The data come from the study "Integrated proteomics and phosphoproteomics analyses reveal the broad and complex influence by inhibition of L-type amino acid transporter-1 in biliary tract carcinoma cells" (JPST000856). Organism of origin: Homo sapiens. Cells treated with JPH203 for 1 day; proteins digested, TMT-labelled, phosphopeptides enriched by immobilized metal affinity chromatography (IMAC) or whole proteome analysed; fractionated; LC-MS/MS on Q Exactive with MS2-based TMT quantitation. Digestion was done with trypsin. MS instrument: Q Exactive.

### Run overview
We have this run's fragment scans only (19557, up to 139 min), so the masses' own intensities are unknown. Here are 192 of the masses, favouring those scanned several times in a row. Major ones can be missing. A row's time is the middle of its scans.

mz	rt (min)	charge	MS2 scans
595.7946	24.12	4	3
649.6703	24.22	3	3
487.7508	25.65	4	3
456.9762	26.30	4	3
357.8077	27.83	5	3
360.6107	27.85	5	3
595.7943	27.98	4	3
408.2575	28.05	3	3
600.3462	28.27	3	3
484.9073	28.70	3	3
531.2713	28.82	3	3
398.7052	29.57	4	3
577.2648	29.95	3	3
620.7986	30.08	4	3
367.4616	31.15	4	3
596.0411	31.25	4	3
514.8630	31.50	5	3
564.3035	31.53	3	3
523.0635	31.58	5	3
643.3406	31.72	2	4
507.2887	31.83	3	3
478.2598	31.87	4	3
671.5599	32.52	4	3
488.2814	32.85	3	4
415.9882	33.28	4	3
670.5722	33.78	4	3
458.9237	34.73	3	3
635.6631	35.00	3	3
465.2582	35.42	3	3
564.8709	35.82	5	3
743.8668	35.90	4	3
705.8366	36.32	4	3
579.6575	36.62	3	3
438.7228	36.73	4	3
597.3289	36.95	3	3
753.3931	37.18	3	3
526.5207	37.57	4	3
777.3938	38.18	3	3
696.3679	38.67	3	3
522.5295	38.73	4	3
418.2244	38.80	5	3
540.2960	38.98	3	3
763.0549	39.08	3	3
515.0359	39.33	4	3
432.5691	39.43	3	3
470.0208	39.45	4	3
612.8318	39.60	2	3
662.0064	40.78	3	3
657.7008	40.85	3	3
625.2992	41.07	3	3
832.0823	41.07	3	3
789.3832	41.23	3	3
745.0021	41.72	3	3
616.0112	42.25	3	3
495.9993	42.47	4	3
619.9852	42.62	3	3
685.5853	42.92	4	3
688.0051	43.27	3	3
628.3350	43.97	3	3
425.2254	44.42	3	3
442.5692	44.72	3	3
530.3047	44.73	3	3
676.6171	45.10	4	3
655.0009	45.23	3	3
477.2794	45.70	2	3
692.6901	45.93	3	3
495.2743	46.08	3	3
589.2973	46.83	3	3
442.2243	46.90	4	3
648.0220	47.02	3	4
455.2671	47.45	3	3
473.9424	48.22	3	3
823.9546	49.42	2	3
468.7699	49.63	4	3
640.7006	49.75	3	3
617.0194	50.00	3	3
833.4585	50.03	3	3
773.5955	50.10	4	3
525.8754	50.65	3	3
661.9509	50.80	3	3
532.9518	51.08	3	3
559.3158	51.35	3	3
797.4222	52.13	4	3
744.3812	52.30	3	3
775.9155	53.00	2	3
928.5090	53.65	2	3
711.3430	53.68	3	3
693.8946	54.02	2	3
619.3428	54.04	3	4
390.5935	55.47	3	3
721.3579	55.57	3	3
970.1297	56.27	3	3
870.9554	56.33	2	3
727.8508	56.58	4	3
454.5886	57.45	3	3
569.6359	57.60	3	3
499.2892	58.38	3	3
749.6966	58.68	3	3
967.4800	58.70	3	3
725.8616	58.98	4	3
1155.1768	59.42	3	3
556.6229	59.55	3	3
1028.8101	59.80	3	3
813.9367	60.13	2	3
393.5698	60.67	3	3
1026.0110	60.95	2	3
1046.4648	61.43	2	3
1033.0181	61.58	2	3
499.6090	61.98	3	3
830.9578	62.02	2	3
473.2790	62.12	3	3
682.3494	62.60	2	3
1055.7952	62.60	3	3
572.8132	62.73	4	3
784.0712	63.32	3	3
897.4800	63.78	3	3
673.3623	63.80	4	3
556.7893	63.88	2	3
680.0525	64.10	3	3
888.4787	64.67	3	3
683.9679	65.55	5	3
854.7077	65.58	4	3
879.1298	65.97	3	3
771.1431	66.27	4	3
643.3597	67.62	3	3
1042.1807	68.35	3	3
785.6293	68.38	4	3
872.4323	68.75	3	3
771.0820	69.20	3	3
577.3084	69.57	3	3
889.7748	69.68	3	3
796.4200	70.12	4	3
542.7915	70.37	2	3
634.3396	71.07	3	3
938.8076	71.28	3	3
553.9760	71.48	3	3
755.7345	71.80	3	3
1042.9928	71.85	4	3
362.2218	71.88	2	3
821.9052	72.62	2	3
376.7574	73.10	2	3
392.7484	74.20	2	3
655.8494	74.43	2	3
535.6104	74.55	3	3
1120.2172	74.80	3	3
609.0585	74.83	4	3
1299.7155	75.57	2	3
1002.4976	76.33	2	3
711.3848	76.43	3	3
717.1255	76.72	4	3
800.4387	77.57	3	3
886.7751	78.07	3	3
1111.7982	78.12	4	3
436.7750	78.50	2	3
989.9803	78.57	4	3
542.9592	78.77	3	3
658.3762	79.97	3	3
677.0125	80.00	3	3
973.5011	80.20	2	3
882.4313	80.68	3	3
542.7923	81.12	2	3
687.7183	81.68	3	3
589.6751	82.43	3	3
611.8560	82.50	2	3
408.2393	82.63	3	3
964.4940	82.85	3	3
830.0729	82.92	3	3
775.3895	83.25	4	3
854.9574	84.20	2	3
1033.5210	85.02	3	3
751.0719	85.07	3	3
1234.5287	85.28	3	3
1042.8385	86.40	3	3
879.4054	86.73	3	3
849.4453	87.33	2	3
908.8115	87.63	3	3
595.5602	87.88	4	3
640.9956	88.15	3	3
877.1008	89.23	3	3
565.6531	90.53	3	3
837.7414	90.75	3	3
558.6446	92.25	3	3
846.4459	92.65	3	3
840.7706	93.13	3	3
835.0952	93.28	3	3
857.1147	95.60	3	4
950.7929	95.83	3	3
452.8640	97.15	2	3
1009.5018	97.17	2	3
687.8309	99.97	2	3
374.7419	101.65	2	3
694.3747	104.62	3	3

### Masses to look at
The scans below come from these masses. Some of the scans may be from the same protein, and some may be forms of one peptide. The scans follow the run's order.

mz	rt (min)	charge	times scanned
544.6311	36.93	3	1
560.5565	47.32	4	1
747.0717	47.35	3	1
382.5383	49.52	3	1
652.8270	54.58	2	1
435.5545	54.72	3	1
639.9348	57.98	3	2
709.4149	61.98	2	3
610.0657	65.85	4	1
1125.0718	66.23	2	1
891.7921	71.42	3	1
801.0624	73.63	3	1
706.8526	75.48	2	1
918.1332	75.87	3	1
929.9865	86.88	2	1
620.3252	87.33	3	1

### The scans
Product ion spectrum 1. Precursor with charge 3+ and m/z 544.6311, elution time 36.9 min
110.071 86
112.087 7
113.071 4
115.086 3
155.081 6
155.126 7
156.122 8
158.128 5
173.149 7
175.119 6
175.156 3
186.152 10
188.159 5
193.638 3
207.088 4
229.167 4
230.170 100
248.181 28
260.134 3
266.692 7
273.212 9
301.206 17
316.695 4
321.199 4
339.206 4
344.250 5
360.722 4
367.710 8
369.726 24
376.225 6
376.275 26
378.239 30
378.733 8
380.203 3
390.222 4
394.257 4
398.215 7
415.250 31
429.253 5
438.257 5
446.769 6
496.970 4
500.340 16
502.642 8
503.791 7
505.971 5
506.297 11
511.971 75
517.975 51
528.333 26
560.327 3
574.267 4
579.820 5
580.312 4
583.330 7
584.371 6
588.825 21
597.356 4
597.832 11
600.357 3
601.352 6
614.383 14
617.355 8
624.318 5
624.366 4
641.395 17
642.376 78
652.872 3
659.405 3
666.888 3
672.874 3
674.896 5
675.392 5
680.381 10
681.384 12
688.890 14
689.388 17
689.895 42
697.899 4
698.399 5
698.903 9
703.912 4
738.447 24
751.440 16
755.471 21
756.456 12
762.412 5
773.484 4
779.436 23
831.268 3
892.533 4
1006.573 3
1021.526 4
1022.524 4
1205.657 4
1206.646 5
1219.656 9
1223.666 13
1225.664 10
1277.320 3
Peaks accounted for: {"y1 +K(tmt)": 376.275, "y2(2+) +R": 266.692, "b1 +(tmt)-A": 301.206, "b2 +N": 415.250, "b3 +L": 528.333, "b4 +N": 642.376, "b5 +H": 779.436, "b5(2+)": 390.222, "y5-H3PO4": 755.471, "y5-H3PO4(2+)": 378.239, "y6-H3PO4": 892.533, "y6-H3PO4(2+)": 446.769, "y7-H3PO4": 1006.573, "y7-H3PO4(2+)": 503.791, "y8-H3PO4(2+)": 560.327, "y9-H3PO4(2+)": 617.355, "b4-H2O": 624.366, "b5-NH3": 762.412, "b9-H3PO4(2+)": 579.820, "a1": 273.212, "a3": 500.340, "a4": 614.383, "a5": 751.440, "parent-H3PO4(3+)": 511.971, "PG internal": 155.081, "immonium H": 110.071, "immonium R-NH3": 112.087, "cleaved tag": 230.170}
Call: (tmt)-ANLNHPGS(ph)RK(tmt)
Estimated confidence: high
Source protein: Transmembrane channel-like protein 5 (TMC5, Q6UXY8)

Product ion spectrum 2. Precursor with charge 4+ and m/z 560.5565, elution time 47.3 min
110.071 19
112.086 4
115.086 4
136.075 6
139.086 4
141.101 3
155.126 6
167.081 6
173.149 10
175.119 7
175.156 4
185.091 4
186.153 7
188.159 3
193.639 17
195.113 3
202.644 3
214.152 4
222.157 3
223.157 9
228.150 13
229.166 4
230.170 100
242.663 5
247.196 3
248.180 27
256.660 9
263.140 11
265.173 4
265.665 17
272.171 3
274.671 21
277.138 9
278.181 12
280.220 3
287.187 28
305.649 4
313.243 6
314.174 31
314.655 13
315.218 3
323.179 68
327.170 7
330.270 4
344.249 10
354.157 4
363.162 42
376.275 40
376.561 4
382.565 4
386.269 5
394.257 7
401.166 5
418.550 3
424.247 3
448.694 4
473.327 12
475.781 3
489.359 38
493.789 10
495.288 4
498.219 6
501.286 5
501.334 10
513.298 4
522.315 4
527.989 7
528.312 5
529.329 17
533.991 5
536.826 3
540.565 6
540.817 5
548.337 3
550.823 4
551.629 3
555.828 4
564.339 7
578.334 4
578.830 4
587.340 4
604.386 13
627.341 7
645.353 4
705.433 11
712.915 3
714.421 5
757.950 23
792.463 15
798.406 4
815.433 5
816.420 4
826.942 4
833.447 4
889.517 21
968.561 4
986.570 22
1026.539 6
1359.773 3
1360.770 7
Peaks accounted for: {"y1 +K(tmt)": 376.275, "y2 +L": 489.359, "y3 +D": 604.386, "y4 +T": 705.433, "y5 +S": 792.463, "y6 +P": 889.517, "y7 +P": 986.570, "y7(2+)": 493.789, "y10(2+) +GNK(tmt)": 757.950, "b1 +(tmt)-R": 386.269, "b1(2+)": 193.639, "b2(2+) +S(ph)": 277.138, "b3(2+) +G": 305.649, "b4(2+) +N(deam)": 363.162, "b6(2+) +GN": 448.694, "b7(3+) +K(tmt)": 418.550, "y7-H2O": 968.561, "b2-H3PO4(2+)": 228.150, "b3-H3PO4(2+)": 256.660, "b4-H3PO4": 627.341, "b4-H3PO4(2+)": 314.174, "b4-H2O(2+)": 354.157, "b6-H3PO4": 798.406, "b7-H3PO4(2+)": 578.334, "b12-H3PO4(2+)": 826.942, "PSTD internal": 401.166, "PPSTD internal": 498.219, "GNK(tmt) internal": 529.329, "immonium R-NH3": 112.086, "cleaved tag": 230.170, "b7-H3PO4(2+) isotope": 578.830}
Call: (tmt)-RS(ph)GN(deam)GNK(tmt)PPSTDLK(tmt)
Estimated confidence: fairly high
Source protein: Ras-related protein Rab-13 (RAB13, P51153)

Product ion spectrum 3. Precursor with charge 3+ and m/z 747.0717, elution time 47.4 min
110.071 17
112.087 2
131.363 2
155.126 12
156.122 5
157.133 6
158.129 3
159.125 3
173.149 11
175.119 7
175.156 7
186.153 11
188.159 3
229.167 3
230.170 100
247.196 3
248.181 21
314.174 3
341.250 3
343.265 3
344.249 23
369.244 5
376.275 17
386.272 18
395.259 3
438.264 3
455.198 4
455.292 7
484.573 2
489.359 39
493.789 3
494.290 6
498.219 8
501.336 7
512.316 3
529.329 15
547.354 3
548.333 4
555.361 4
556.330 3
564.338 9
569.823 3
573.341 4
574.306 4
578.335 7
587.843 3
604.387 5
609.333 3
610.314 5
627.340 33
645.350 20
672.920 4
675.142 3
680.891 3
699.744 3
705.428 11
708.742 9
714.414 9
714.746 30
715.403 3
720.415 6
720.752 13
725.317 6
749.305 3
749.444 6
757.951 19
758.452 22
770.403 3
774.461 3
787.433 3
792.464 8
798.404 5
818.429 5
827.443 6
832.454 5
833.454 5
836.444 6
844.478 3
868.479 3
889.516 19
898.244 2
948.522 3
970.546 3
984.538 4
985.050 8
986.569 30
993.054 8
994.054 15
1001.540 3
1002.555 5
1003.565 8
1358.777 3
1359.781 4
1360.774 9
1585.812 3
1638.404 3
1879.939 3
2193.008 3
The same neutral mass as scan 2, in a different charge state and at about the same time. The peaks in common include that scan's y2, y3, y4, y5, y6, y7, y7(2+) and y10(2+).
Peaks accounted for: {"y1 +K(tmt)": 376.275, "y2 +L": 489.359, "y3 +D": 604.387, "y4 +T": 705.428, "y5 +S": 792.464, "y6 +P": 889.516, "y7 +P": 986.569, "y7(2+)": 493.789, "y10(2+) +GNK(tmt)": 757.951, "b1 +(tmt)-R": 386.272, "b4 +S(ph)GN(deam)": 725.317, "y5-H2O": 774.461, "y10-NH3(2+)": 749.444, "b2-H3PO4": 455.292, "b3-H3PO4": 512.316, "b4-H3PO4": 627.340, "b4-H3PO4(2+)": 314.174, "b6-H3PO4": 798.404, "b7-H3PO4(2+)": 578.335, "parent-H3PO4(3+)": 714.414, "PPSTD internal": 498.219, "GNK(tmt) internal": 529.329, "immonium R-NH3": 112.087, "cleaved tag": 230.170, "y10(2+) isotope": 758.452}
Call: (tmt)-RS(ph)GN(deam)GNK(tmt)PPSTDLK(tmt)
Estimated confidence: fairly high
Source protein: Ras-related protein Rab-13 (RAB13, P51153)

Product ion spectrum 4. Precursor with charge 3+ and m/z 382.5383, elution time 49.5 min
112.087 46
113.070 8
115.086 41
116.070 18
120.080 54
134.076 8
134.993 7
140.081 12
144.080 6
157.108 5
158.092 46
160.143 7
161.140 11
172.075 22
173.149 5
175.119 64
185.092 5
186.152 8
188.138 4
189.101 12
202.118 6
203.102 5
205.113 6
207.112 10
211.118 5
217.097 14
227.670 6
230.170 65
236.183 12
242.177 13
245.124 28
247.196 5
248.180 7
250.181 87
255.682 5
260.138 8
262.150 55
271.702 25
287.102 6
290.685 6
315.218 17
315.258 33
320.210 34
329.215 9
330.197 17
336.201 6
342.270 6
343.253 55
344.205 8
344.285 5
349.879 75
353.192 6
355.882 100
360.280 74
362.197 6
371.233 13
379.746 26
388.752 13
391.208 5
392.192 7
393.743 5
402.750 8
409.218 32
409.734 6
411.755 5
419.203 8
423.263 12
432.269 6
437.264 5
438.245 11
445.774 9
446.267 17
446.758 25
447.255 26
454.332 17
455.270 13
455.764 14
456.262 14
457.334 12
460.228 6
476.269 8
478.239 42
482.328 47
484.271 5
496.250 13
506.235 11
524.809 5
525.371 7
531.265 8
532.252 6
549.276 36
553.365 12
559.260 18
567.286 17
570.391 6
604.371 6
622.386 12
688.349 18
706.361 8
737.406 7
Peaks accounted for: {"y1 +R": 175.119, "y2 +S": 262.150, "y3 +F": 409.218, "y3(2+)": 205.113, "b1 +(tmt)-L": 343.253, "b2(2+) +R": 250.181, "b3 +A": 570.391, "y1-H2O": 157.108, "y1-NH3": 158.092, "y2-NH3": 245.124, "y3-H2O": 391.208, "y3-NH3": 392.192, "y4-H3PO4": 478.239, "y5-H3PO4": 549.276, "y6-H3PO4(2+)": 353.192, "b2-NH3": 482.328, "b3-NH3": 553.365, "b4-H3PO4(2+)": 320.210, "b5-H3PO4(2+)": 393.743, "b6-H3PO4(2+)": 437.264, "a1": 315.258, "parent-H3PO4(3+)": 349.879, "immonium R-NH3": 112.087, "immonium F": 120.080, "cleaved tag": 230.170}
Call: (tmt)-LRAS(ph)FSR
Estimated confidence: high
Source protein: Pleckstrin homology domain-containing family N member 1 (PLEKHN1, Q494U1)

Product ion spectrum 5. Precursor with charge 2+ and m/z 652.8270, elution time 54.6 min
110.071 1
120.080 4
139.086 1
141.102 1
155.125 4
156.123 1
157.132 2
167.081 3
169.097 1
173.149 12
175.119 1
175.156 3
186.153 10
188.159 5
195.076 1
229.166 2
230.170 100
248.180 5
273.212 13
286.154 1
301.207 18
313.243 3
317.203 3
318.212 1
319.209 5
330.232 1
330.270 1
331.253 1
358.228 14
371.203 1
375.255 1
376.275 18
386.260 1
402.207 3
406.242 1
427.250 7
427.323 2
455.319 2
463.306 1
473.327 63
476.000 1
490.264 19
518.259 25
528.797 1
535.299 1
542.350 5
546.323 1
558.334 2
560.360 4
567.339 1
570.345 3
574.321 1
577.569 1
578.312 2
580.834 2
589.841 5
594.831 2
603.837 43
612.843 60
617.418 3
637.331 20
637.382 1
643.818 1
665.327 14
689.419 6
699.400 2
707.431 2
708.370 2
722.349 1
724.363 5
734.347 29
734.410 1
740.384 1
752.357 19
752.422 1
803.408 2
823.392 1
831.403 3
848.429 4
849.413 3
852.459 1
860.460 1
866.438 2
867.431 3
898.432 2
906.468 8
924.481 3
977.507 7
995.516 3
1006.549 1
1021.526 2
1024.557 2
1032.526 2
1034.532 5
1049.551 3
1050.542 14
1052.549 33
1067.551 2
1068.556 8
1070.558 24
Peaks accounted for: {"y1 +K(tmt)": 376.275, "y2 +P": 473.327, "b1 +(tmt)-A": 301.207, "b2 +G": 358.228, "b3 +C(cam)": 518.259, "b4 +F": 665.327, "y2-H2O": 455.319, "y3-H3PO4": 542.350, "y4-H3PO4": 689.419, "y6-H3PO4": 906.468, "b5-H3PO4": 734.347, "b6-H3PO4": 831.403, "a1": 273.212, "a2": 330.232, "a3": 490.264, "a4": 637.331, "parent-H3PO4(2+)": 603.837, "parent-H2O(2+)": 643.818, "immonium F": 120.080, "cleaved tag": 230.170}
Call: (tmt)-AGC(cam)FS(ph)PK(tmt)
Estimated confidence: high
Source protein: Rho GTPase-activating protein 11A (ARHGAP11A, Q6P4F7)

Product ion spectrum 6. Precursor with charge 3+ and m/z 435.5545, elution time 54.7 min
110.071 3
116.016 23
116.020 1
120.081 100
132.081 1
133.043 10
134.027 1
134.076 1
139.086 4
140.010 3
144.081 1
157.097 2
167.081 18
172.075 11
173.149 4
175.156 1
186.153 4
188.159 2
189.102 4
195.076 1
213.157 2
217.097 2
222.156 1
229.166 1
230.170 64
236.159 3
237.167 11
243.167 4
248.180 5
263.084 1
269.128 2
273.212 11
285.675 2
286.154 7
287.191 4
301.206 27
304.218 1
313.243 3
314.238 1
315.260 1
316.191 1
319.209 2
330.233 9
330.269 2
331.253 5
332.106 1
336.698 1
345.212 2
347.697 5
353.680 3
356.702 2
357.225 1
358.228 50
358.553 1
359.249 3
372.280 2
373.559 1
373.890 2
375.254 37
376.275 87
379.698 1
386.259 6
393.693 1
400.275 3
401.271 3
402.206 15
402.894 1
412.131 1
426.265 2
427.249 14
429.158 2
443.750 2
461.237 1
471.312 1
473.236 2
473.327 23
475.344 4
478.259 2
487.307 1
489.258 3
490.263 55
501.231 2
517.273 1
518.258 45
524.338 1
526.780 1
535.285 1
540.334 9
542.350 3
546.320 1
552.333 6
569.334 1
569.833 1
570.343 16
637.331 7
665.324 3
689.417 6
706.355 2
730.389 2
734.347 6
The same neutral mass as scan 5, in a different charge state and at about the same time. The peaks in common include that scan's b1, b2, b3, b4, y1 and y2.
Peaks accounted for: {"y1 +K(tmt)": 376.275, "y2 +P": 473.327, "y2(2+)": 237.167, "b1 +(tmt)-A": 301.206, "b2 +G": 358.228, "b3 +C(cam)": 518.258, "b4 +F": 665.324, "y1-NH3": 359.249, "y3-H3PO4": 542.350, "y4-H3PO4": 689.417, "y4-H3PO4(2+)": 345.212, "b5-H3PO4": 734.347, "a1": 273.212, "a2": 330.233, "a3": 490.263, "a4": 637.331, "parent-H3PO4(3+)": 402.894, "immonium F": 120.081, "immonium C(cam)": 133.043, "cleaved tag": 230.170}
Call: (tmt)-AGC(cam)FS(ph)PK(tmt)
Estimated confidence: high
Source protein: Rho GTPase-activating protein 11A (ARHGAP11A, Q6P4F7)

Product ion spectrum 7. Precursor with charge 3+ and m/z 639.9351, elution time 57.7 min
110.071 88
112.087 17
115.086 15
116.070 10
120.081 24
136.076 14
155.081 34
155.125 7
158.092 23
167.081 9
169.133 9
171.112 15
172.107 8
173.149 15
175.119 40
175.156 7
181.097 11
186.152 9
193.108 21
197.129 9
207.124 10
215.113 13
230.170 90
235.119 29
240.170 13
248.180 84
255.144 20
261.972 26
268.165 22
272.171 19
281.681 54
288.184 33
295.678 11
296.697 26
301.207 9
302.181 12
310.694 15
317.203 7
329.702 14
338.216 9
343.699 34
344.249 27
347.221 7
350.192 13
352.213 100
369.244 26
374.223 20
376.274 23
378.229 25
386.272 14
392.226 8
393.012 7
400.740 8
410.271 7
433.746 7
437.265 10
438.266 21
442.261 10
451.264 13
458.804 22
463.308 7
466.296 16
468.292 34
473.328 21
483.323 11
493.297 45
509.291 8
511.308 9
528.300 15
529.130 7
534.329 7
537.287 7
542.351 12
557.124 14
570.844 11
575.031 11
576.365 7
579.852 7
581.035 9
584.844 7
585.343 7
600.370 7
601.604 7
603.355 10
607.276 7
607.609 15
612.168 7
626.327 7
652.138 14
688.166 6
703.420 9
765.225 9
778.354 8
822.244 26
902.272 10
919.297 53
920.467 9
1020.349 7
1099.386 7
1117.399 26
Peaks accounted for: no assignments
Call: no peptide assigned

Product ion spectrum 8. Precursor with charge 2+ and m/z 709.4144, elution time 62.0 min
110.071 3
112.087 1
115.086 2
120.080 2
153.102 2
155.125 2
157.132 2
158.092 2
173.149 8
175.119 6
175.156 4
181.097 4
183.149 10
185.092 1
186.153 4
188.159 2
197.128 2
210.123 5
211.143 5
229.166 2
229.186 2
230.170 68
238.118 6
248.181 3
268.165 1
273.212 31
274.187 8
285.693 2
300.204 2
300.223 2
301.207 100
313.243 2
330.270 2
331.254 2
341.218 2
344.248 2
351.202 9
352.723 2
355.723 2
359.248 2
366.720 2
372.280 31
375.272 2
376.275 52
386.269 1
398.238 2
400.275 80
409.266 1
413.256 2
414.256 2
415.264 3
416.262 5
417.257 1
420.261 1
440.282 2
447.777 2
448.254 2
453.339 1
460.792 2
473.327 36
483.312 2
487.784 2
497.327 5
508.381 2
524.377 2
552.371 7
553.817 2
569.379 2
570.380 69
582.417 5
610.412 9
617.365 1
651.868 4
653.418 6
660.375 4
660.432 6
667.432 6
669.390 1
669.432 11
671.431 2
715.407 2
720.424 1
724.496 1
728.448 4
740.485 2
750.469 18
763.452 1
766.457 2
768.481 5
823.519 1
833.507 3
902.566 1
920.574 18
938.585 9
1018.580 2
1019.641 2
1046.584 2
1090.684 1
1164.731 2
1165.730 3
Peaks accounted for: {"y1 +K(tmt)": 376.275, "y2 +P": 473.327, "y3 +P": 570.380, "b1 +(tmt)-A": 301.207, "b2 +V": 400.275, "b3 +P": 497.327, "b4 +I": 610.412, "b5 +G": 667.432, "y1-NH3": 359.248, "y3-H2O": 552.371, "y4-H3PO4": 653.418, "y5-H3PO4(2+)": 355.723, "y6-H3PO4": 823.519, "y7-H3PO4": 920.574, "y7-H3PO4(2+)": 460.792, "y8-H3PO4": 1019.641, "b6-H3PO4": 750.469, "a1": 273.212, "a2": 372.280, "a4": 582.417, "PI-CO internal": 183.149, "VP internal": 197.128, "PI internal": 211.143, "PIG internal": 268.165, "cleaved tag": 230.170}
Call: (tmt)-AVPIGT(ph)PPK(tmt)
Estimated confidence: high
Source protein: Protein PAT1 homolog 1 (PATL1, Q86TB9)

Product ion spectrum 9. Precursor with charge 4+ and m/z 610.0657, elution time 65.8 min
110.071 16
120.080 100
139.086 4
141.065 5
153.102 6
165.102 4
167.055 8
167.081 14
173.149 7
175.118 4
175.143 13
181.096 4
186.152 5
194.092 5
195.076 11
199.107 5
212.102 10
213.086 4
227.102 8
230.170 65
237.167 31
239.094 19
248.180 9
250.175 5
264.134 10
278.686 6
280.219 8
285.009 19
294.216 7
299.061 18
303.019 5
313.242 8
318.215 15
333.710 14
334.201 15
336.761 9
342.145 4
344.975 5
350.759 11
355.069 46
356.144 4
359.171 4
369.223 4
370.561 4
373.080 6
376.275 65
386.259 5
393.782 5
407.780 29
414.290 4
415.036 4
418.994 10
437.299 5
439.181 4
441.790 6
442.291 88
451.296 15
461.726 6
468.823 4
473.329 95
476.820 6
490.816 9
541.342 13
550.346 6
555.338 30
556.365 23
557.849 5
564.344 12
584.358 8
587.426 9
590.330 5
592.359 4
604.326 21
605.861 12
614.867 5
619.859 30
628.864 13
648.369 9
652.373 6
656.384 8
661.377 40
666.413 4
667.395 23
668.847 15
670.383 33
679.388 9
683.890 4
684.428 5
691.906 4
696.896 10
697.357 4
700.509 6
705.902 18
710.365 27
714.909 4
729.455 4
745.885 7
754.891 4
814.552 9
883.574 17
Peaks accounted for: {"y1 +K(tmt)": 376.275, "y2 +P": 473.329, "y2(2+)": 237.167, "b1 +(tmt)-K(tmt)": 587.426, "b1(2+)": 294.216, "b2 +L": 700.509, "b2(2+)": 350.759, "b3 +N": 814.552, "b3(2+)": 407.780, "b6(2+) +S(ph)PE": 604.326, "b7(2+) +E": 668.847, "b9(2+) +TA": 754.891, "y3-H3PO4": 556.365, "y3-H3PO4(2+)": 278.686, "y4-H3PO4": 684.428, "b4-H3PO4": 883.574, "b4-H3PO4(2+)": 442.291, "b5-H3PO4(2+)": 490.816, "b6-H3PO4(2+)": 555.338, "b7-H3PO4(2+)": 619.859, "b8-H3PO4(2+)": 670.383, "b8-H2O(2+)": 710.365, "b9-H3PO4(2+)": 705.902, "b9-H2O(2+)": 745.885, "PE-CO internal": 199.107, "PE internal": 227.102, "PEE internal": 356.144, "immonium F": 120.080, "cleaved tag": 230.170}
Call: (tmt)-K(tmt)LNS(ph)PEETAFQT(ph)PK(tmt)
Estimated confidence: high
Source protein: Nucleoporin NDC1 (NDC1, Q9BTX1)

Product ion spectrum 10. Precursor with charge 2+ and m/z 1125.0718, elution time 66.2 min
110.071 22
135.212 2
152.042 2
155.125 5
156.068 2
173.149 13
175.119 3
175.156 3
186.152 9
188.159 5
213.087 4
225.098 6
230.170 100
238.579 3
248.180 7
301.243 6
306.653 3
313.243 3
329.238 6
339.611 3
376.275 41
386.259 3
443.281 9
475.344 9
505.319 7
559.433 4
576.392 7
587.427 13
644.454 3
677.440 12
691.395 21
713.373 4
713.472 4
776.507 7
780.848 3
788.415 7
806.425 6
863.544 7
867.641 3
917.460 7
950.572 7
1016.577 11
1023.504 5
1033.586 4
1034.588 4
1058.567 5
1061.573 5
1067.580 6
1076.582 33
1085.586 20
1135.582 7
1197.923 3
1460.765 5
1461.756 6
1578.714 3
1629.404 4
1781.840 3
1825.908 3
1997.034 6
Peaks accounted for: {"y1 +K(tmt)": 376.275, "y2 +E": 505.319, "y3 +W": 691.395, "y4 +D": 806.425, "y7 +ISE": 1135.582, "b1 +(tmt)-K(tmt)": 587.427, "b2 +G": 644.454, "y4-H2O": 788.415, "y5-H2O": 917.460, "b3-H3PO4": 713.472, "b6-H3PO4": 1016.577, "b10-H3PO4": 1460.765, "a1": 559.433, "cleaved tag": 230.170, "b10-H3PO4 isotope": 1461.756}
Call: (tmt)-K(tmt)GS(ph)STDISEDWEK(tmt)
Estimated confidence: low
Alternative assignments: (tmt)-K(tmt)GSST(ph)DISEDWEK(tmt) - very low; (tmt)-K(tmt)GSS(ph)TDISEDWEK(tmt) - very low; (tmt)-K(tmt)GSSTDIS(ph)EDWEK(tmt) - very low
The fragments leave the site open.
Source protein: BSD domain-containing protein 1 (BSDC1, Q9NW68)

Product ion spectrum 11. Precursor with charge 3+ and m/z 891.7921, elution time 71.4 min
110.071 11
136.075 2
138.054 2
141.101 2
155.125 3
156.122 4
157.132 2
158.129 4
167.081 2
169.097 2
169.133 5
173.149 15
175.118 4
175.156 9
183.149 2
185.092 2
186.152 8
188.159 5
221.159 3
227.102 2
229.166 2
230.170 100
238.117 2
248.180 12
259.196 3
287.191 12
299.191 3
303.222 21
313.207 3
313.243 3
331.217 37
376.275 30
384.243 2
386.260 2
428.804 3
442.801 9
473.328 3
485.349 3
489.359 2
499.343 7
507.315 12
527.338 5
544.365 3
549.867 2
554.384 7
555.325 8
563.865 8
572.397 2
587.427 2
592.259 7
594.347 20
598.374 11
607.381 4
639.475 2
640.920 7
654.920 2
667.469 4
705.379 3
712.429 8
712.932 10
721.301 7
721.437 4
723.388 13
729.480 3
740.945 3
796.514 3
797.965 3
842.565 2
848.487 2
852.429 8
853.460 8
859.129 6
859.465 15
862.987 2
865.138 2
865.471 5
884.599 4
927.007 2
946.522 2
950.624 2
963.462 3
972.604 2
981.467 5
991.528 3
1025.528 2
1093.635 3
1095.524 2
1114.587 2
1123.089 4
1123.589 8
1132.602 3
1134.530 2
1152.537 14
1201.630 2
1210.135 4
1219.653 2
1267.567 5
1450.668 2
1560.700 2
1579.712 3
Peaks accounted for: {"y1 +K(tmt)": 376.275, "y2 +M": 507.315, "y3 +S": 594.347, "y4 +E": 723.388, "y5 +E": 852.429, "y6 +E": 981.467, "y7 +N": 1095.524, "y8 +G": 1152.537, "y9 +D": 1267.567, "b1 +(tmt)-T": 331.217, "b3 +PV": 527.338, "b4 +K(tmt)": 884.599, "b4(2+)": 442.801, "b5(2+) +L": 499.343, "b6(2+) +E": 563.865, "y4-H2O": 705.379, "y6-H2O": 963.462, "y8-H2O": 1134.530, "y16-H3PO4(2+)": 1123.089, "b7-H3PO4(2+)": 598.374, "b8-H3PO4(2+)": 654.920, "b9-H3PO4(2+)": 712.429, "b10-H3PO4(2+)": 740.945, "b11-H3PO4(2+)": 797.965, "b13-H3PO4(2+)": 927.007, "b14-H3PO4(2+)": 991.528, "a1": 303.222, "parent-H3PO4(3+)": 859.129, "PVK(tmt) internal": 554.384, "PVK(tmt)L internal": 667.469, "PVK(tmt)LE internal": 796.514, "cleaved tag": 230.170, "b9-H3PO4(2+) isotope": 712.932, "parent-H3PO4(3+) isotope": 859.465, "y16-H3PO4(2+) isotope": 1123.589}
Call: (tmt)-TPVK(tmt)LES(ph)IDGNEEESMK(tmt)
Estimated confidence: high
Source protein: Gem-associated protein 5 (GEMIN5, Q8TEQ6)

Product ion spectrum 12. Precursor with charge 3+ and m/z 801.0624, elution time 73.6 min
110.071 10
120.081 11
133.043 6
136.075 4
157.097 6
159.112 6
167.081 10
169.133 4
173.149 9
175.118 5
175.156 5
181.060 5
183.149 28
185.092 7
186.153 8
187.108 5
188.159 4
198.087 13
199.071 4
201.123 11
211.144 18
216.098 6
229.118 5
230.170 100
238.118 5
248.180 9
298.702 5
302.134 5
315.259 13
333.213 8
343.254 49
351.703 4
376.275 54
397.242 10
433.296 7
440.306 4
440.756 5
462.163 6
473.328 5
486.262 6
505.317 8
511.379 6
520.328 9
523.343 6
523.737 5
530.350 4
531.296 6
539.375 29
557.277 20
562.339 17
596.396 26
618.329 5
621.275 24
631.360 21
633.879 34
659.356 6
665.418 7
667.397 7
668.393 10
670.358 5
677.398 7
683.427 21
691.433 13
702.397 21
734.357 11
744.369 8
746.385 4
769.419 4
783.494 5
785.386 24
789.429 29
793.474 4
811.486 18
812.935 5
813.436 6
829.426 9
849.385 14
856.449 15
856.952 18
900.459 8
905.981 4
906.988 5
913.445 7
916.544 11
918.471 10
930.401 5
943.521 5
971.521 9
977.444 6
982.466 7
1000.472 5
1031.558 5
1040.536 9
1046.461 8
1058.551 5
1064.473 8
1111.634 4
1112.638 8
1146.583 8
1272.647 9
Peaks accounted for: {"y1 +K(tmt)": 376.275, "y2 +E": 505.317, "y3 +G": 562.339, "b1 +(tmt)-L": 343.254, "b2 +P": 440.306, "b3 +V": 539.375, "b4 +G": 596.396, "b5 +S": 683.427, "b6 +Q": 811.486, "b7 +C(cam)": 971.521, "b8 +S": 1058.551, "b10 +VD": 1272.647, "y4-H3PO4": 631.360, "y5-H3PO4": 702.397, "y5-H3PO4(2+)": 351.703, "y6-H3PO4": 789.429, "y7-H3PO4": 918.471, "y8-H3PO4": 1031.558, "y9-H3PO4": 1146.583, "b5-H2O": 665.418, "b6-H2O": 793.474, "b8-H2O": 1040.536, "a1": 315.259, "a3": 511.379, "a6": 783.494, "a7": 943.521, "SVD internal": 302.134, "C(cam)SVD internal": 462.163, "immonium C(cam)": 133.043, "cleaved tag": 230.170}
Call: (tmt)-LPVGSQC(cam)SVDLESAS(ph)GEK(tmt)
Estimated confidence: high
Source protein: Tenascin (TNC, P24821)

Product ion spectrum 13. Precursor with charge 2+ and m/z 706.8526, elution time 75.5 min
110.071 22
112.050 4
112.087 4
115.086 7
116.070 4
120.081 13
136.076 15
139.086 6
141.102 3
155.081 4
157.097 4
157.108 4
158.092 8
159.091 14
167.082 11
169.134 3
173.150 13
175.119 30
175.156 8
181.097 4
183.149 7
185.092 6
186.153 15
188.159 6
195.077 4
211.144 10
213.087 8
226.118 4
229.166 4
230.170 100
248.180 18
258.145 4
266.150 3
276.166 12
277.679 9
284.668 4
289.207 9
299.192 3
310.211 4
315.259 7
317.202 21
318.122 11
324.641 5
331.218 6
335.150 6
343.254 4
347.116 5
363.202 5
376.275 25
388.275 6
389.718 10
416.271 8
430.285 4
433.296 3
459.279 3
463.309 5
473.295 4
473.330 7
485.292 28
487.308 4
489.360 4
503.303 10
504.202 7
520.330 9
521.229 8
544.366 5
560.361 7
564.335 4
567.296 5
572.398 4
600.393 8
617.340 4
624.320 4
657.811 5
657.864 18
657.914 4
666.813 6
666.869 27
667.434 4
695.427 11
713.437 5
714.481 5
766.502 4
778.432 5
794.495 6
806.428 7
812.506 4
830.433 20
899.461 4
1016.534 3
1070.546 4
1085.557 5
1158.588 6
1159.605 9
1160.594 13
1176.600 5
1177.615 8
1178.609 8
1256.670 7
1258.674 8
Peaks accounted for: {"y1 +R": 175.119, "y2 +C(cam)": 335.150, "y3 +W": 521.229, "y6 +PLV": 830.433, "b1 +(tmt)-S": 317.202, "b2 +V": 416.271, "y1-H2O": 157.108, "y1-NH3": 158.092, "y2-NH3": 318.122, "y3-NH3": 504.202, "y7-H3PO4": 899.461, "b3-H3PO4": 485.292, "b5-H3PO4": 695.427, "b6-H3PO4": 794.495, "a1": 289.207, "a2": 388.275, "parent-H3PO4(2+)": 657.864, "PLV internal": 310.211, "immonium R-NH3": 112.087, "immonium W": 159.091, "cleaved tag": 230.170}
Call: (tmt)-SVS(ph)PLVWC(cam)R
Estimated confidence: high
Source protein: SLAIN motif-containing protein 2 (SLAIN2, Q9P270)

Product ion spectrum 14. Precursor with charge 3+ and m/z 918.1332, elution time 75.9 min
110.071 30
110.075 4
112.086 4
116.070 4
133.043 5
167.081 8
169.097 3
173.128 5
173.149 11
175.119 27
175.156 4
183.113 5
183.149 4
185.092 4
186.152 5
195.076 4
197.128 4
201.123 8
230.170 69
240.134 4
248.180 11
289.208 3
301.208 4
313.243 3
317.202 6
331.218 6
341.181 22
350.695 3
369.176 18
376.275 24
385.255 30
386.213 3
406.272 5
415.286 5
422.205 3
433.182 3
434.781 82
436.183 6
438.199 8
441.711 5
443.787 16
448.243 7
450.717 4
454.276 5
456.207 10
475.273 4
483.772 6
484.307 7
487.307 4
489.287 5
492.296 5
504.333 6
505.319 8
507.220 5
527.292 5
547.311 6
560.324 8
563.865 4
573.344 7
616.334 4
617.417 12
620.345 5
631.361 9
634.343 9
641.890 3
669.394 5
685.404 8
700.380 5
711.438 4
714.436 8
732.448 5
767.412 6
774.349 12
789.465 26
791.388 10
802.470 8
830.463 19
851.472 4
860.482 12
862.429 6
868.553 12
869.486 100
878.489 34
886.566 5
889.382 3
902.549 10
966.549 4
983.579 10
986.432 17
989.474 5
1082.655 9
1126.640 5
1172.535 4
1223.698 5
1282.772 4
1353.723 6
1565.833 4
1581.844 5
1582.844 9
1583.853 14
Peaks accounted for: {"y1 +K(tmt)": 376.275, "y2 +Q": 504.333, "y3 +L": 617.417, "y4 +D": 732.448, "y5 +G": 789.465, "y6 +I": 902.549, "y8 +SH": 1126.640, "y9 +P": 1223.698, "b1 +(tmt)-S": 317.202, "b3 +GT": 475.273, "y2-NH3": 487.307, "y4-H2O": 714.436, "y14-NH3(2+)": 860.482, "b9-H3PO4": 989.474, "a1": 289.208, "immonium H": 110.071, "cleaved tag": 230.170}
Call: (tmt)-SGTTS(ph)ESGALSLEPSHIGDLQK(tmt)
Estimated confidence: low
Alternative assignments: (tmt)-SGTT(ph)SESGALSLEPSHIGDLQK(tmt) - low; (tmt)-SGTTSES(ph)GALSLEPSHIGDLQK(tmt) - very low
The fragments leave the site open.
Source protein: FMR1-interacting protein NUFIP2 (NUFIP2, Q7Z417)

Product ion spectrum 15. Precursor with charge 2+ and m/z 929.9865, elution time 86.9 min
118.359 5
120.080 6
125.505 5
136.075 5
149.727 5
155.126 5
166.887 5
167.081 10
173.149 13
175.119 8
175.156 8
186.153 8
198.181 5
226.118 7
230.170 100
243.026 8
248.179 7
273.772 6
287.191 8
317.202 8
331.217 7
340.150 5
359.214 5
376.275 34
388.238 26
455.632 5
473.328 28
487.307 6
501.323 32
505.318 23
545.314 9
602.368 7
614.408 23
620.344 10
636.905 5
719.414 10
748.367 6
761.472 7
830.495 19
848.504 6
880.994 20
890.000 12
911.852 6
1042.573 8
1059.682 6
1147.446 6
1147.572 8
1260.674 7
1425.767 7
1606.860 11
Peaks accounted for: {"y1 +K(tmt)": 376.275, "y2 +E": 505.318, "y3 +D": 620.344, "y4 +V": 719.414, "b1 +(tmt)-T": 331.217, "b2 +G": 388.238, "b3 +L": 501.323, "b4 +L": 614.408, "b5 +F": 761.472, "y2-H2O": 487.307, "y8-H3PO4": 1147.572, "y9-H3PO4": 1260.674, "b6-H3PO4": 830.495, "b8-H3PO4": 1042.573, "a3": 473.328, "parent-H3PO4(2+)": 880.994, "immonium F": 120.080, "cleaved tag": 230.170}
Call: (tmt)-TGLLFS(ph)PDVDEK(tmt)
Estimated confidence: high
Source protein: Rho GTPase-activating protein 11A (ARHGAP11A, Q6P4F7)

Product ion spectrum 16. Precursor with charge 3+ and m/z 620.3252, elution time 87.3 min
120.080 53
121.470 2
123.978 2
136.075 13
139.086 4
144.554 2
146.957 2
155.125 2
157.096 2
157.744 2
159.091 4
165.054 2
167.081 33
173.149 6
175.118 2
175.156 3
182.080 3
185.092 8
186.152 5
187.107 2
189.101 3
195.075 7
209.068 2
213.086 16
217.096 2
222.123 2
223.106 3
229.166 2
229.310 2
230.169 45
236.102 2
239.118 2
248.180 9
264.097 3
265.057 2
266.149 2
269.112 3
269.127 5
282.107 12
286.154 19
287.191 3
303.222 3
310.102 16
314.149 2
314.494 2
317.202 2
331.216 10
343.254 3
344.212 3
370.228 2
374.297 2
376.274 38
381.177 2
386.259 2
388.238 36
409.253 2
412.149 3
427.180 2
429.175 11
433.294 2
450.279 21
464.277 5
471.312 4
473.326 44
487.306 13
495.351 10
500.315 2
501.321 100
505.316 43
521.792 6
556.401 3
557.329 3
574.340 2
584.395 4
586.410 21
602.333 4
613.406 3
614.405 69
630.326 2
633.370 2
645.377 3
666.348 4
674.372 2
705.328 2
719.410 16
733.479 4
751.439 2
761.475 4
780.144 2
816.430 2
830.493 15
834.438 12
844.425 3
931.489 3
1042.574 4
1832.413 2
Same neutral mass as scan 15, at another charge and at about the same time. Recurring here: scan 15's b1, b2, b3, b4, b5, y1, y2 and y4.
Peaks accounted for: {"y1 +K(tmt)": 376.274, "y2 +E": 505.316, "y4 +VD": 719.410, "y5 +D": 834.438, "y6 +P": 931.489, "b1 +(tmt)-T": 331.216, "b2 +G": 388.238, "b3 +L": 501.321, "b4 +L": 614.405, "b5 +F": 761.475, "y2-H2O": 487.306, "y3-H2O": 602.333, "y5-H2O": 816.430, "b2-H2O": 370.228, "b6-H3PO4": 830.493, "b8-H3PO4": 1042.574, "a1": 303.222, "a3": 473.326, "a4": 586.410, "a5": 733.479, "PD-CO internal": 185.092, "PD internal": 213.086, "S(ph)P internal": 265.057, "PDVD internal": 427.180, "immonium F": 120.080, "cleaved tag": 230.169}
Call: (tmt)-TGLLFS(ph)PDVDEK(tmt)
Estimated confidence: high
Source protein: Rho GTPase-activating protein 11A (ARHGAP11A, Q6P4F7)

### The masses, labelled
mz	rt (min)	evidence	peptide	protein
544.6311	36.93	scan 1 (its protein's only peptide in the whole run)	(tmt)-ANLNHPGS(ph)RK(tmt)	TMC5 (rests on one peptide)
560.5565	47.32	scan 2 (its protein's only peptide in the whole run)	(tmt)-RS(ph)GN(deam)GNK(tmt)PPSTDLK(tmt)	RAB13 (rests on one peptide)
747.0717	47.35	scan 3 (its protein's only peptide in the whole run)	(tmt)-RS(ph)GN(deam)GNK(tmt)PPSTDLK(tmt)	RAB13 (rests on one peptide)
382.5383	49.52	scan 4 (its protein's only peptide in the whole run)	(tmt)-LRAS(ph)FSR	PLEKHN1 (rests on one peptide)
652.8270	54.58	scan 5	(tmt)-AGC(cam)FS(ph)PK(tmt)	ARHGAP11A
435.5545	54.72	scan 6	(tmt)-AGC(cam)FS(ph)PK(tmt)	ARHGAP11A
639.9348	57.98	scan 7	unknown	-
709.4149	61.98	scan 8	(tmt)-AVPIGT(ph)PPK(tmt)	PATL1
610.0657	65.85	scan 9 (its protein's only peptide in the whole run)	(tmt)-K(tmt)LNS(ph)PEETAFQT(ph)PK(tmt)	NDC1 (rests on one peptide)
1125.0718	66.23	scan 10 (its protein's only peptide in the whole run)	(tmt)-K(tmt)GS(ph)STDISEDWEK(tmt) (site uncertain)	BSDC1 (rests on one peptide)
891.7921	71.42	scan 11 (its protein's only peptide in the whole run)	(tmt)-TPVK(tmt)LES(ph)IDGNEEESMK(tmt)	GEMIN5 (rests on one peptide)
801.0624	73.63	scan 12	(tmt)-LPVGSQC(cam)SVDLESAS(ph)GEK(tmt)	TNC
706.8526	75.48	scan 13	(tmt)-SVS(ph)PLVWC(cam)R	SLAIN2
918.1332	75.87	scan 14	(tmt)-SGTTS(ph)ESGALSLEPSHIGDLQK(tmt) (site uncertain)	NUFIP2
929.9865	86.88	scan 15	(tmt)-TGLLFS(ph)PDVDEK(tmt)	ARHGAP11A
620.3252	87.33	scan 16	(tmt)-TGLLFS(ph)PDVDEK(tmt)	ARHGAP11A

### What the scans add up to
- Scans 5, 6, 15 and 16: 2 peptides of Rho GTPase-activating protein 11A (ARHGAP11A, Q6P4F7). These scans cover residues 418-424 and 479-490 of its 1023 residues.